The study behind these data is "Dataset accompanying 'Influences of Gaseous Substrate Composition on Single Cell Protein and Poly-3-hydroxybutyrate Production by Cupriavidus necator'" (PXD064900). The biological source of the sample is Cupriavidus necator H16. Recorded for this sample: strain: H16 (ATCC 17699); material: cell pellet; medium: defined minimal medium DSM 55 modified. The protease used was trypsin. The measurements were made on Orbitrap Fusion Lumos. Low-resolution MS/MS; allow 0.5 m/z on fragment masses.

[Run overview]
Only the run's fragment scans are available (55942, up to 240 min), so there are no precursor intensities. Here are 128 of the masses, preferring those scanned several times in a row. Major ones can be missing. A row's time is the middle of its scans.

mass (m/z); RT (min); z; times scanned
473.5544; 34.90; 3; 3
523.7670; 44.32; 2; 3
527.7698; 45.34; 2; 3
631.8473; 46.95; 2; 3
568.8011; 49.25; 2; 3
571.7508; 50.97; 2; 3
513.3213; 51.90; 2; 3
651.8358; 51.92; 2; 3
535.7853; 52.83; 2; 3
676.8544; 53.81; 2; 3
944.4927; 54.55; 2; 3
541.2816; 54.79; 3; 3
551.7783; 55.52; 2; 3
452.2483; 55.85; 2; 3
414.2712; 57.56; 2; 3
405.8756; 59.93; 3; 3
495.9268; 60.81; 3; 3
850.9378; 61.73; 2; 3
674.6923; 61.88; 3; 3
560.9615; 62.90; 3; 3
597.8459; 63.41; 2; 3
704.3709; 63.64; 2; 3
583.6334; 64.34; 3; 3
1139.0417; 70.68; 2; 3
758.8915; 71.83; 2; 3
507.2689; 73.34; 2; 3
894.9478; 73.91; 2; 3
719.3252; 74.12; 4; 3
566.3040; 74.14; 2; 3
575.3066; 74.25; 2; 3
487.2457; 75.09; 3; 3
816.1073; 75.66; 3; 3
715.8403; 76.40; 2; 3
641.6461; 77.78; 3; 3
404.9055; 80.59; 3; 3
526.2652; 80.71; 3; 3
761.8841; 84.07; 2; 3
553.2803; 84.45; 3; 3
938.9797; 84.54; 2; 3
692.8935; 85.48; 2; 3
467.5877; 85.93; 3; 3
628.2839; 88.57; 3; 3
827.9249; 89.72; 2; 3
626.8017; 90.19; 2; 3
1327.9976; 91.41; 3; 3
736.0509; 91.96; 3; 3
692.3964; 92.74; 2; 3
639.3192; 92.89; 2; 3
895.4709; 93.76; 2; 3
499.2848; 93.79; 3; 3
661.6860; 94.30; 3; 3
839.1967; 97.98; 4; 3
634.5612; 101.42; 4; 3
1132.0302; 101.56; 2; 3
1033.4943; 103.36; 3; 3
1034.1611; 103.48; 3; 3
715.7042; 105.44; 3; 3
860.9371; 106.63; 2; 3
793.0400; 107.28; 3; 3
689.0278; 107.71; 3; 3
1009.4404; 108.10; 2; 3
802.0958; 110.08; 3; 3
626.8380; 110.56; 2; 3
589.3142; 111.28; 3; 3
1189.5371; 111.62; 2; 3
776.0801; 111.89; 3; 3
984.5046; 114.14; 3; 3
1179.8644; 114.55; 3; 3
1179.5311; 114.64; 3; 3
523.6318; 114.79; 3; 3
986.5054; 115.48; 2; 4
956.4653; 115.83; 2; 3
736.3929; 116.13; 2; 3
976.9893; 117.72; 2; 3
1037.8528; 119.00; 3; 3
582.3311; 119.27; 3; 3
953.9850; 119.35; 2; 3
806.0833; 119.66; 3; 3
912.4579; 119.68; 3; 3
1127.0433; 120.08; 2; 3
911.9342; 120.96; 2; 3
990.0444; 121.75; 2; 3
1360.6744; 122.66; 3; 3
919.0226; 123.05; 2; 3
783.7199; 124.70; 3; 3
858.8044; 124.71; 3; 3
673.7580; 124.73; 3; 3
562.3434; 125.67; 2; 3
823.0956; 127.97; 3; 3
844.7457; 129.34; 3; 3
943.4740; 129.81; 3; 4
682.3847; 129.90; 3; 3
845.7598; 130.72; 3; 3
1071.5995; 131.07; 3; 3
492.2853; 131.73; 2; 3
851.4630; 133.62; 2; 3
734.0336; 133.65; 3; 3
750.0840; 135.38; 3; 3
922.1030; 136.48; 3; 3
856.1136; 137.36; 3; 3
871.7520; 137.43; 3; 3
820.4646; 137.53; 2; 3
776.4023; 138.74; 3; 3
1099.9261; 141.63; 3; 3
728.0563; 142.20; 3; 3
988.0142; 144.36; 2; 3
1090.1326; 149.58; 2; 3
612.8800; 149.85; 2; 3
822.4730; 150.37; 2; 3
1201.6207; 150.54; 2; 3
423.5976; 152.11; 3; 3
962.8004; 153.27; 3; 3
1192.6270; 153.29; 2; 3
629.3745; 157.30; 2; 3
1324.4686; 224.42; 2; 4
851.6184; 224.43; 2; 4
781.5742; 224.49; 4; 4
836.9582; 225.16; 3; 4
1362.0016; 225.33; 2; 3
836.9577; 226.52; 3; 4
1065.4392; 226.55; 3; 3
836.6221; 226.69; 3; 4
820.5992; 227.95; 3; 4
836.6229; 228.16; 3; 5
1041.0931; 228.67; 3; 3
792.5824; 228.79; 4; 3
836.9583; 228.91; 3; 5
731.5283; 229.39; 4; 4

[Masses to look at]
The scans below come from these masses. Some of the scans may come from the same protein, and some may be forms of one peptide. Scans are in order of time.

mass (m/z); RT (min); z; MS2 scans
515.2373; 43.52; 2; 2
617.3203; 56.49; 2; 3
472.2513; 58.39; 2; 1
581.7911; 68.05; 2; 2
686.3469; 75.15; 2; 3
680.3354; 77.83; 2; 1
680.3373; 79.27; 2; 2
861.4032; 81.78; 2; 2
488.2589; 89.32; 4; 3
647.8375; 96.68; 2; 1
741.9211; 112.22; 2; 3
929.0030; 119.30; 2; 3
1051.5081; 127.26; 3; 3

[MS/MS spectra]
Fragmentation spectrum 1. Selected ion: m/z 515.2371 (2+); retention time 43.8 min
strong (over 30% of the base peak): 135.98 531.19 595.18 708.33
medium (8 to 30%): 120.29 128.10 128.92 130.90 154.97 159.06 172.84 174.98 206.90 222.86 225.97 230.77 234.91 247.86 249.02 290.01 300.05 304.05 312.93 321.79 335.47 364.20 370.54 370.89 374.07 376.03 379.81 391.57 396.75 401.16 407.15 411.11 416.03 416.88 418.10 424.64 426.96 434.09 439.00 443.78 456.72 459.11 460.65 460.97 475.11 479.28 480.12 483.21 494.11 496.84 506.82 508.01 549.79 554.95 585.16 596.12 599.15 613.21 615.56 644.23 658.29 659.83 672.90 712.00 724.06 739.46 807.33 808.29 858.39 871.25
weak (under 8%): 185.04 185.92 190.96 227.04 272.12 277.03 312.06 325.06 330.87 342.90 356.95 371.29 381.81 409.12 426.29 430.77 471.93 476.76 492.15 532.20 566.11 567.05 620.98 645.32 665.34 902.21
Assignment: ASYLDASM(ox)R (near certain, 99%)
Source protein: Putative tyrosine-protein phosphatase H16_A0669 (H16_A0669, P40289)
Fragment assignments: 174.98 [y1], 409.12 [y3], 480.12 [y4], 595.18 [y5], 708.33 [y6], 871.25 [y7], 159.06 [b2], 130.90 [a2], 304.05 [b3-H2O or y2-H2O], 135.98 [Imm-Y], 596.12 [y5 isotope]

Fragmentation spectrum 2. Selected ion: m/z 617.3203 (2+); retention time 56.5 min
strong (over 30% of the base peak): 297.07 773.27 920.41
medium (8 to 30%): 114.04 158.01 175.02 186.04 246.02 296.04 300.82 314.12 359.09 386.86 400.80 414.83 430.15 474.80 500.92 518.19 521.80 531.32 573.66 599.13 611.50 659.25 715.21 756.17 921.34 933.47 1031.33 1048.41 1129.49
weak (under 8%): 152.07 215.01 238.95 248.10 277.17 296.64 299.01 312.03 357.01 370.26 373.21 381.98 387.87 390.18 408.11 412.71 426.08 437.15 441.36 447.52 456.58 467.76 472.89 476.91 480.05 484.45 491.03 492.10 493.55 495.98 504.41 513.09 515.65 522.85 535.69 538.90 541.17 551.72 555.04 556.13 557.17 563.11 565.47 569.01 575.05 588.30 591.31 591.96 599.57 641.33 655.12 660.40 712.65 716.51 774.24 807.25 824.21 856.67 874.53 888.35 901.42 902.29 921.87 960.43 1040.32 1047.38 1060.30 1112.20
Assignment: NAQFNQTALAR (near certain, 99%)
Source protein: Putative tyrosine-protein phosphatase H16_A0669 (H16_A0669, P40289)
Fragment assignments: 175.02 [y1], 246.02 [y2], 359.09 [y3], 430.15 [y4], 531.32 [y5], 659.25 [y6], 773.27 [y7], 920.41 [y8], 1048.41 [y9], 186.04 [b2], 314.12 [b3], 575.05 [b5], 641.33 [y6-H2O], 902.29 [y8-H2O], 296.04 [b3-H2O], 297.07 [b3-NH3], 557.17 [b5-H2O], 158.01 [a2 or y1-NH3], 1031.33 [y9-NH3 or a10], 660.40 [y6 isotope], 774.24 [y7 isotope], 921.34 [y8 isotope]

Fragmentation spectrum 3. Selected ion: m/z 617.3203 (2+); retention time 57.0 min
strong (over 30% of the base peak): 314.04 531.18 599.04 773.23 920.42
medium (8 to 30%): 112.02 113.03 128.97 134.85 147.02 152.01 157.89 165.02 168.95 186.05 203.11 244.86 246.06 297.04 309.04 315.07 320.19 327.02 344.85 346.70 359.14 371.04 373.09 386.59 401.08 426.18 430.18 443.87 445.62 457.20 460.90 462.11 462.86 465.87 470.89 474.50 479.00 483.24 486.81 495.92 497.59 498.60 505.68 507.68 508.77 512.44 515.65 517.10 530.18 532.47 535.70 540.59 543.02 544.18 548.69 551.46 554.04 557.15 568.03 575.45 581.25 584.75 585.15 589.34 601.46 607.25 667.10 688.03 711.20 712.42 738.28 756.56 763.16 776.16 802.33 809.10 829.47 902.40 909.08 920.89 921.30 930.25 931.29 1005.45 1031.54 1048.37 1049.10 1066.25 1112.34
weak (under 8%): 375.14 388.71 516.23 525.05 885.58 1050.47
The same precursor as scan 2. The peaks in common include scan 2's b3, y2, y3, y4, y5, y7, y8 and y9.
Assignment: NAQFNQTALAR (near certain, 99%)
Source protein: Putative tyrosine-protein phosphatase H16_A0669 (H16_A0669, P40289)
Fragment assignments: 246.06 [y2], 359.14 [y3], 430.18 [y4], 531.18 [y5], 773.23 [y7], 920.42 [y8], 1048.37 [y9], 525.05 [y9++], 186.05 [b2], 314.04 [b3], 902.40 [y8-H2O], 168.95 [b2-NH3], 297.04 [b3-NH3], 557.15 [b5-H2O]

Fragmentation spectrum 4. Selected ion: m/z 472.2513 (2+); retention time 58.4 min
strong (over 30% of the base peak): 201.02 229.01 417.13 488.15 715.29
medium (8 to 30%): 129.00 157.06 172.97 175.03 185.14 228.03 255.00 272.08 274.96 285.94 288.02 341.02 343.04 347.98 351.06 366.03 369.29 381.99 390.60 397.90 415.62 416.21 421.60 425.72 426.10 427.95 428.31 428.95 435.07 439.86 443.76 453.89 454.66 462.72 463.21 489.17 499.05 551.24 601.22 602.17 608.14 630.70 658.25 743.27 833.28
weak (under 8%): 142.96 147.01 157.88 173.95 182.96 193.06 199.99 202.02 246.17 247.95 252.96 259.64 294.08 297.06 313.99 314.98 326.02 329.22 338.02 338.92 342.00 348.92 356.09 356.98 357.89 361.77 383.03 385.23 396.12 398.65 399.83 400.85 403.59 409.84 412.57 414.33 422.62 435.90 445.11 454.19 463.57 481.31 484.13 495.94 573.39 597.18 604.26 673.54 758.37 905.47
Assignment: DLGGLAGAGGR (near certain, 99%)
Source protein: Putative tyrosine-protein phosphatase H16_A0669 (H16_A0669, P40289)
Fragment assignments: 175.03 [y1], 417.13 [y5], 488.15 [y6], 601.22 [y7], 658.25 [y8], 715.29 [y9], 229.01 [b2], 285.94 [b3], 343.04 [b4], 157.06 [y1-H2O], 272.08 [y3-NH3], 201.02 [a2], 463.21 [prec-H2O++], 489.17 [y6 isotope]

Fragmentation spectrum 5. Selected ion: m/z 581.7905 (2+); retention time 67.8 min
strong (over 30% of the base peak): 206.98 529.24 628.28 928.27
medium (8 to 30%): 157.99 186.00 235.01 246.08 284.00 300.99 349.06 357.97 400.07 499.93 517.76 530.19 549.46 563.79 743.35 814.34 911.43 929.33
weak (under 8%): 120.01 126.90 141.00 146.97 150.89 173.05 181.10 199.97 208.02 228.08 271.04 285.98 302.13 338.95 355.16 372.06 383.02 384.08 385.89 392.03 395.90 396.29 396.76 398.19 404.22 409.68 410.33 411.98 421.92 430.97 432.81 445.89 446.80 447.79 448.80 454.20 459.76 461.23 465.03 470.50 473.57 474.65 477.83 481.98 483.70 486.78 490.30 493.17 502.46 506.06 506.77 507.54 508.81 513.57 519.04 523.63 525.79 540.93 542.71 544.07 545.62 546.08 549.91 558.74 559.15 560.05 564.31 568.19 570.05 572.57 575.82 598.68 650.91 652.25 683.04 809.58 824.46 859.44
Assignment: SFNADVPADVK (near certain, 99%)
Source protein: ABC-type transporter, periplasmic component (H16_A0935, Q0KD40)
Fragment assignments: 146.97 [y1], 246.08 [y2], 529.24 [y5], 628.28 [y6], 743.35 [y7], 814.34 [y8], 928.27 [y9], 235.01 [b2], 349.06 [b3], 228.08 [y2-H2O], 911.43 [y9-NH3], 206.98 [a2], 120.01 [Imm-F], 530.19 [y5 isotope], 929.33 [y9 isotope]

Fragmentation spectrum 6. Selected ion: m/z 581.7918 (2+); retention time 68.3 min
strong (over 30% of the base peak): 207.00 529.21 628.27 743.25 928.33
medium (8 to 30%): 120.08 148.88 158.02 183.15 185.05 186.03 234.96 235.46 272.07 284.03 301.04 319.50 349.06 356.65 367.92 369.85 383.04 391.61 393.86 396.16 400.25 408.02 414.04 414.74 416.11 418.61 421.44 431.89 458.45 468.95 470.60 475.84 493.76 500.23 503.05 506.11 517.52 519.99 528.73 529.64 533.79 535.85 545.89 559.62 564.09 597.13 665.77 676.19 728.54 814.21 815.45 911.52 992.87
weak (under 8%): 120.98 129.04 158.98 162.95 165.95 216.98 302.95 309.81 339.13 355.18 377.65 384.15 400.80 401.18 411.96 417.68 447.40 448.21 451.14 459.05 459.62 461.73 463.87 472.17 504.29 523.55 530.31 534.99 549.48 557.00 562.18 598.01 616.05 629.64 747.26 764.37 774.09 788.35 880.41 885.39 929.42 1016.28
Same precursor as scan 5. Recurring here: scan 5's b2, b3, y5, y6, y7, y8 and y9.
Assignment: SFNADVPADVK (very likely, 95%)
Source protein: ABC-type transporter, periplasmic component (H16_A0935, Q0KD40)
Fragment assignments: 529.21 [y5], 628.27 [y6], 743.25 [y7], 814.21 [y8], 928.33 [y9], 234.96 [b2], 349.06 [b3], 1016.28 [b10], 129.04 [y1-H2O], 216.98 [b2-H2O], 616.05 [b6-H2O], 207.00 [a2], 120.08 [Imm-F], 929.42 [y9 isotope]

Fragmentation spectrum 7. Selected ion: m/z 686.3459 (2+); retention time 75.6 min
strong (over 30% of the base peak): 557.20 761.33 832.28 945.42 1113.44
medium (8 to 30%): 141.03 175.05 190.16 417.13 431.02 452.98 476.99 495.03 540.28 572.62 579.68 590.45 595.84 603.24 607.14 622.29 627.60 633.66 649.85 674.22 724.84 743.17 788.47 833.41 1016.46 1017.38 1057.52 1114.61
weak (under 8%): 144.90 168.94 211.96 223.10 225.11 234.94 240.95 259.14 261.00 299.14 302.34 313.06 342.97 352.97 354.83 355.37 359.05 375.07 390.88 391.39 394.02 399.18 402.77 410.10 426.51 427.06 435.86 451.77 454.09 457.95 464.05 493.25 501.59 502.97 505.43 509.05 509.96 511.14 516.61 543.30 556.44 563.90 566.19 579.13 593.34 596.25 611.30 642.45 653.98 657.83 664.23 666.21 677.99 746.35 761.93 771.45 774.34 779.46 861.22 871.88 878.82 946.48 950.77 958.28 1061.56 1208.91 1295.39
Assignment: SGNPALASAADLER (near certain, 99%)
Source protein: Putative tyrosine-protein phosphatase H16_A0669 (H16_A0669, P40289)
Fragment assignments: 175.05 [y1], 417.13 [y3], 603.24 [y5], 674.22 [y6], 761.33 [y7], 832.28 [y8], 945.42 [y9], 1016.46 [y10], 1113.44 [y11], 557.20 [y11++], 144.90 [b2], 259.14 [b3], 427.06 [b5], 540.28 [b6], 611.30 [b7], 240.95 [b3-H2O], 410.10 [b5-NH3], 833.41 [y8 isotope], 946.48 [y9 isotope], 1017.38 [y10 isotope], 1114.61 [y11 isotope]

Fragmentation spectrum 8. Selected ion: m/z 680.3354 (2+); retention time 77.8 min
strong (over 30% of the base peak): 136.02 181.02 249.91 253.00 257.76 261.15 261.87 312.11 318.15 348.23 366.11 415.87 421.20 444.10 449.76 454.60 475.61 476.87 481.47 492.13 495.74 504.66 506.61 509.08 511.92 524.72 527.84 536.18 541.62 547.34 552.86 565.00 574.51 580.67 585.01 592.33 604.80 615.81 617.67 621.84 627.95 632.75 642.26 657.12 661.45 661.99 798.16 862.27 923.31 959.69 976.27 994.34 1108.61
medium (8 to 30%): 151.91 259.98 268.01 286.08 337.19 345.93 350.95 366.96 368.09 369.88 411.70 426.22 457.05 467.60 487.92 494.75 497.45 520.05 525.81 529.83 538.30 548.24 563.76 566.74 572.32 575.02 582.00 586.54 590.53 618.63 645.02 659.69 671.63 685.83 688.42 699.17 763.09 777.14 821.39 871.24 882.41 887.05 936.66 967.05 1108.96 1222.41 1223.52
Assignment: HDLAFDTISNAR (very likely, 90%)
Source protein: Putative tyrosine-protein phosphatase H16_A0669 (H16_A0669, P40289)
Fragment assignments: 661.45 [y6], 923.31 [y8], 994.34 [y9], 1222.41 [y11], 253.00 [b2], 366.11 [b3], 699.17 [b6], 1223.52 [y11 isotope]

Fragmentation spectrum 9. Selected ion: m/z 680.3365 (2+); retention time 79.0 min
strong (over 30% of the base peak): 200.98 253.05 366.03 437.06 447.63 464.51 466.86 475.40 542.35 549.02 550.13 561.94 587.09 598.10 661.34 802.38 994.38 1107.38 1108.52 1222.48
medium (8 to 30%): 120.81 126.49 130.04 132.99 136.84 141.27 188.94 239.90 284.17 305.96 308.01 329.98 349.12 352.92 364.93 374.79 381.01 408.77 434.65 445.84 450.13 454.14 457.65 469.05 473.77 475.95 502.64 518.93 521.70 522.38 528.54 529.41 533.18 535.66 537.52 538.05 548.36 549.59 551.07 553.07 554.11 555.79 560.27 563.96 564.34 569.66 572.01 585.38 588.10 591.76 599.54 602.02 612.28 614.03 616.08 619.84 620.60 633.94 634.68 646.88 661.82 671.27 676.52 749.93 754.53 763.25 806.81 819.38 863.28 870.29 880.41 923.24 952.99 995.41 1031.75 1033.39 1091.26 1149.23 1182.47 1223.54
The same precursor as scan 8. Shared peaks include that scan's b2, b3, y6, y8, y9 and y11.
Assignment: HDLAFDTISNAR (near certain, 99%)
Source protein: Putative tyrosine-protein phosphatase H16_A0669 (H16_A0669, P40289)
Fragment assignments: 560.27 [y5], 661.34 [y6], 923.24 [y8], 994.38 [y9], 1107.38 [y10], 1222.48 [y11], 253.05 [b2], 366.03 [b3], 437.06 [b4], 671.27 [prec-H2O++], 995.41 [y9 isotope], 1108.52 [y10 isotope], 1223.54 [y11 isotope]

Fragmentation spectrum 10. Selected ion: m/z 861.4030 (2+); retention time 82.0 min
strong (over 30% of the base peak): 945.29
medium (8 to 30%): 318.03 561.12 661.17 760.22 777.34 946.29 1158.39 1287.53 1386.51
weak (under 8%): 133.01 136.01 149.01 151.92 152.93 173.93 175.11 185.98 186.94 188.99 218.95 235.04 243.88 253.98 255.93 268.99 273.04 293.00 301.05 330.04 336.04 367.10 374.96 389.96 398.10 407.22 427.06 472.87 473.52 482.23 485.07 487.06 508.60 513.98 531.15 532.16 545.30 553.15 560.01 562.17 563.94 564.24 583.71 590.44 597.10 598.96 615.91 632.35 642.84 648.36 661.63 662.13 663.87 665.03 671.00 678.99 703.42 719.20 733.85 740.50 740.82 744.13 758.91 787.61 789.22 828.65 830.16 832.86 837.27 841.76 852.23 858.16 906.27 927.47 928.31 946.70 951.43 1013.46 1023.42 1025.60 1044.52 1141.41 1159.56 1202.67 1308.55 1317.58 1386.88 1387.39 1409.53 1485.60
Assignment: TSFVENVPESAADAER (near certain, 99%)
Source protein: ABC-type transporter, periplasmic component (H16_A0935, Q0KD40)
Fragment assignments: 561.12 [y5], 719.20 [y7], 945.29 [y9], 1158.39 [y11], 1287.53 [y12], 1386.51 [y13], 188.99 [b2], 336.04 [b3], 564.24 [b5], 777.34 [b7], 830.16 [y8-H2O], 928.31 [y9-NH3], 1141.41 [y11-NH3], 318.03 [b3-H2O], 661.17 [b6-NH3], 760.22 [b7-NH3], 562.17 [y5 isotope], 946.29 [y9 isotope], 1159.56 [y11 isotope]

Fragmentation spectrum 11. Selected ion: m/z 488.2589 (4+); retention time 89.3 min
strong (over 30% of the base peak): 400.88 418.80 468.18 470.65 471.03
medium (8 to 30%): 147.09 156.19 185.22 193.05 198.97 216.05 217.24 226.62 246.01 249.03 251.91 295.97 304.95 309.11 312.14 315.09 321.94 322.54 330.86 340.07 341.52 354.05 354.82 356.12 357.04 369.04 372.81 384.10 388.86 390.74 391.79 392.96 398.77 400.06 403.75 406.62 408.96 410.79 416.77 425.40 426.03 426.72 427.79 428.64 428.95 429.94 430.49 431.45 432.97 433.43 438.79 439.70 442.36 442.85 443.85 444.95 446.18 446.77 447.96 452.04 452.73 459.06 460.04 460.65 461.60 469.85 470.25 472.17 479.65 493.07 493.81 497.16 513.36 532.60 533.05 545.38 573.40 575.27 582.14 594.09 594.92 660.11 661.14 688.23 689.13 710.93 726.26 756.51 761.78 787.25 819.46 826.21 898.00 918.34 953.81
Assignment: VAKEFPDVKFEHATGFK (very likely, 85%)
Source protein: ABC-type transporter, periplasmic component (H16_A0935, Q0KD40)
Fragment assignments: 147.09 [y1], 533.05 [y9++], 575.27 [b5], 787.25 [b7]

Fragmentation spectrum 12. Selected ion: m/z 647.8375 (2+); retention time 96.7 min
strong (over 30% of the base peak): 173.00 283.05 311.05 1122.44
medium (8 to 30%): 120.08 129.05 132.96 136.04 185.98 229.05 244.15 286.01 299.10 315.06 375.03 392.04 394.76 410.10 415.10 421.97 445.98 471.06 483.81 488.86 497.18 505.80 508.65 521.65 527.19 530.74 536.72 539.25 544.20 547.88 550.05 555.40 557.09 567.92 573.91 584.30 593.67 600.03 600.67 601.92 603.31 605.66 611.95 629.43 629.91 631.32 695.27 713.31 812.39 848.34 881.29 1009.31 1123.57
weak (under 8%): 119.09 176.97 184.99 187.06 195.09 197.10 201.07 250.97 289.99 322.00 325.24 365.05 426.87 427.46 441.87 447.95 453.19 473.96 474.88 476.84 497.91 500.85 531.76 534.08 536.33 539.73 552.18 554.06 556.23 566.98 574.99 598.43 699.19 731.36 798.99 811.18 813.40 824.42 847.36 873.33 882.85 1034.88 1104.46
Assignment: FYVEGVEGKIPG (near certain, 99%)
Source protein: ABC-type transporter, periplasmic component (H16_A0935, Q0KD40)
Fragment assignments: 173.00 [y2], 286.01 [y3], 471.06 [y5], 311.05 [b2], 410.10 [b3], 539.25 [b4], 695.27 [b6], 824.42 [b7], 881.29 [b8], 1009.31 [b9], 1122.44 [b10], 453.19 [y5-H2O], 392.04 [b3-H2O], 1104.46 [b10-H2O], 283.05 [a2], 136.04 [Imm-Y], 1123.57 [b10 isotope]

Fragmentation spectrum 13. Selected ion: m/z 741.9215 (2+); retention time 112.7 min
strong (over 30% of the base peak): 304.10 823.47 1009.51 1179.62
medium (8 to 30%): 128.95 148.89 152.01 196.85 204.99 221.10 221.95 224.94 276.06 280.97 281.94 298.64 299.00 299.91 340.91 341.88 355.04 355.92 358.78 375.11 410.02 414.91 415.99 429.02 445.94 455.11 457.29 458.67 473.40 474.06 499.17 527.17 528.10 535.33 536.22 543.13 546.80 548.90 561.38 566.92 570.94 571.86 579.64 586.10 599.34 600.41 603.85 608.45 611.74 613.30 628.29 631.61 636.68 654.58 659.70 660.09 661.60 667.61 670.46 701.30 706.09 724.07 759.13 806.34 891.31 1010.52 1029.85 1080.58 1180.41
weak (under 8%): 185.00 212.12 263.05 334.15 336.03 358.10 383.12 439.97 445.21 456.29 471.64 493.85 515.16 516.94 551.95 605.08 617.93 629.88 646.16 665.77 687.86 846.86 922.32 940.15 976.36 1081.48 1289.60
Assignment: M(ox)GVVASVPIPEVIR (near certain, 99%)
Source protein: ABC-type transporter, periplasmic component (H16_A0935, Q0KD40)
Fragment assignments: 613.30 [y5], 823.47 [y7], 1009.51 [y9], 1080.58 [y10], 1179.62 [y11], 204.99 [b2], 304.10 [b3], 474.06 [b5], 543.13 [b6-H2O], 276.06 [a3], 375.11 [a4], 1010.52 [y9 isotope], 1081.48 [y10 isotope]

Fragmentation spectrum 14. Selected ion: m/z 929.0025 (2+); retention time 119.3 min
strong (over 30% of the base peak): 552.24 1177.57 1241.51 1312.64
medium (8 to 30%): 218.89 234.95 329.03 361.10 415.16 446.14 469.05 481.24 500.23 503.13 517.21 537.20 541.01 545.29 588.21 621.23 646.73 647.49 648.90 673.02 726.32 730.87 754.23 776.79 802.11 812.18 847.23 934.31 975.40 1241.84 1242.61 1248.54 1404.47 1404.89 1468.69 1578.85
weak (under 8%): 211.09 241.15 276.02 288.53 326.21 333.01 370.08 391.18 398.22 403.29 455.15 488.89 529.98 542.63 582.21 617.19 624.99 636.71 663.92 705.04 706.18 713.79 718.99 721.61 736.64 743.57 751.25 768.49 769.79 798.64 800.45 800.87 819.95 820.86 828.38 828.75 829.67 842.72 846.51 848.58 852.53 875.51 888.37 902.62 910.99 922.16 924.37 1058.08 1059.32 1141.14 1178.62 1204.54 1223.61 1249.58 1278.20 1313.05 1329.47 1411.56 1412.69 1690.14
Assignment: M(ox)AGLGVAPAVM(ox)TPLLEVR (near certain, 99%)
Source protein: Putative tyrosine-protein phosphatase H16_A0669 (H16_A0669, P40289)
Fragment assignments: 403.29 [y3], 726.32 [y6], 537.20 [y9++], 1241.51 [y11], 621.23 [y11++], 1312.64 [y12], 1411.56 [y13], 1468.69 [y14], 819.95 [y16++], 218.89 [b2], 276.02 [b3], 446.14 [b5], 545.29 [b6], 1223.61 [y11-H2O], 361.10 [a4], 517.21 [a6], 588.21 [a7], 1412.69 [y13 isotope]

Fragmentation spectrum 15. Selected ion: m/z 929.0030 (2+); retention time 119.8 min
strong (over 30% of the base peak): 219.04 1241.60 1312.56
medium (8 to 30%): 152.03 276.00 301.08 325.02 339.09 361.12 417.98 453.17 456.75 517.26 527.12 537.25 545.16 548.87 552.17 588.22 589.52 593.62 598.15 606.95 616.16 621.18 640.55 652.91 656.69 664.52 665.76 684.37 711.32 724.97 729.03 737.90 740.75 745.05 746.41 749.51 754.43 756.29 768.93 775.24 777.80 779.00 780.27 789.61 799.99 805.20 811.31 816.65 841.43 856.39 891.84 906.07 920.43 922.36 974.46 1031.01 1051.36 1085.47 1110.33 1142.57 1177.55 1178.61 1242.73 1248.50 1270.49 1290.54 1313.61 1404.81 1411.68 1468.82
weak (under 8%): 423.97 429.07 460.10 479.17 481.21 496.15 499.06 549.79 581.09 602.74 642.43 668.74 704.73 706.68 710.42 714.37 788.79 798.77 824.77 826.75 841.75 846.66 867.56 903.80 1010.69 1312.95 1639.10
The same precursor as scan 14. Recurring here: scan 14's b2, b3, b6, y9++, y11, y12, y13 and y14.
Assignment: M(ox)AGLGVAPAVM(ox)TPLLEVR (near certain, 99%)
Source protein: Putative tyrosine-protein phosphatase H16_A0669 (H16_A0669, P40289)
Fragment assignments: 974.46 [y8], 537.25 [y9++], 1241.60 [y11], 1312.56 [y12], 1411.68 [y13], 1468.82 [y14], 219.04 [b2], 276.00 [b3], 545.16 [b6], 616.16 [b7], 499.06 [y4-NH3], 429.07 [b5-NH3], 527.12 [b6-H2O], 598.15 [b7-H2O], 361.12 [a4], 417.98 [a5], 517.26 [a6], 588.22 [a7], 1242.73 [y11 isotope]

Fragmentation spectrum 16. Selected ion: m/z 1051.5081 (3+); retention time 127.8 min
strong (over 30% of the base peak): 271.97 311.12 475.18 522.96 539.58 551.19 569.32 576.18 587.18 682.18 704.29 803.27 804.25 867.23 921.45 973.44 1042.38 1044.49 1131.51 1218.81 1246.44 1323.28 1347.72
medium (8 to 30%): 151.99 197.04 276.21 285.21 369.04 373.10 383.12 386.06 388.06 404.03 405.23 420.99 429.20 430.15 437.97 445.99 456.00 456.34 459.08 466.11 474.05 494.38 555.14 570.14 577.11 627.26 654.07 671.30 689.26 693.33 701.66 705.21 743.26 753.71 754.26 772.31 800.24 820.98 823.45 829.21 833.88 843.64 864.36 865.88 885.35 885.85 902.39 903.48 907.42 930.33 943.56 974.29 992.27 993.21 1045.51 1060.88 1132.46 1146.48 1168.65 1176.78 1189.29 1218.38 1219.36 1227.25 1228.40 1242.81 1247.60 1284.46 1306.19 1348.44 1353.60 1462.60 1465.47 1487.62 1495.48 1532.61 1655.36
Assignment: EAATTLIGQGVDM(ox)LM(ox)QNTDSAAVVQTAQEK (near certain, 99%)
Source protein: ABC-type transporter, periplasmic component (H16_A0935, Q0KD40)
Fragment assignments: 276.21 [y2], 404.03 [y3], 475.18 [y4], 576.18 [y5], 704.29 [y6], 803.27 [y7], 902.39 [y8], 973.44 [y9], 1044.49 [y10], 522.96 [y10++], 1131.51 [y11], 1246.44 [y12], 1347.72 [y13], 1227.25 [y23++], 271.97 [b3], 373.10 [b4], 474.05 [b5], 587.18 [b6], 885.35 [b9], 903.48 [b17++], 705.21 [y6 isotope], 804.25 [y7 isotope], 974.29 [y9 isotope], 1045.51 [y10 isotope], 1132.46 [y11 isotope], 1247.60 [y12 isotope]

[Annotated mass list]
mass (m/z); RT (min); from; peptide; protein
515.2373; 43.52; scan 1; ASYLDASM(ox)R; H16_A0669
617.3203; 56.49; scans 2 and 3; NAQFNQTALAR; H16_A0669
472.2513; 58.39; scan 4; DLGGLAGAGGR; H16_A0669
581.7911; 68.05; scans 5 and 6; SFNADVPADVK; ABC-type transporter, periplasmic component (Q0KD40)
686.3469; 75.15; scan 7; SGNPALASAADLER; H16_A0669
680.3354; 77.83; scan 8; HDLAFDTISNAR; H16_A0669
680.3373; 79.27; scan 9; HDLAFDTISNAR; H16_A0669
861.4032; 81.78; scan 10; TSFVENVPESAADAER; ABC-type transporter, periplasmic component (Q0KD40)
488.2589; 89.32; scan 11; VAKEFPDVKFEHATGFK; ABC-type transporter, periplasmic component (Q0KD40)
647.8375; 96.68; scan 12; FYVEGVEGKIPG; ABC-type transporter, periplasmic component (Q0KD40)
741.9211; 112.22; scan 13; M(ox)GVVASVPIPEVIR; ABC-type transporter, periplasmic component (Q0KD40)
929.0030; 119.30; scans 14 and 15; M(ox)AGLGVAPAVM(ox)TPLLEVR; H16_A0669
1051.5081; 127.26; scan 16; EAATTLIGQGVDM(ox)LM(ox)QNTDSAAVVQTAQEK; ABC-type transporter, periplasmic component (Q0KD40)

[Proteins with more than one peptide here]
- Scans 1, 2, 3, 4, 7, 8, 9, 14 and 15: 6 peptides of Putative tyrosine-protein phosphatase H16_A0669 (H16_A0669, P40289). These scans cover residues 30-52, 62-75 and 205-242 of its 273 residues.
- Scans 5, 6, 10, 11, 12, 13 and 16: 6 peptides of ABC-type transporter, periplasmic component (H16_A0935, Q0KD40). These scans cover residues 86-101, 128-144, 176-189, 223-252, 313-323 and 370-381 of its 381 residues.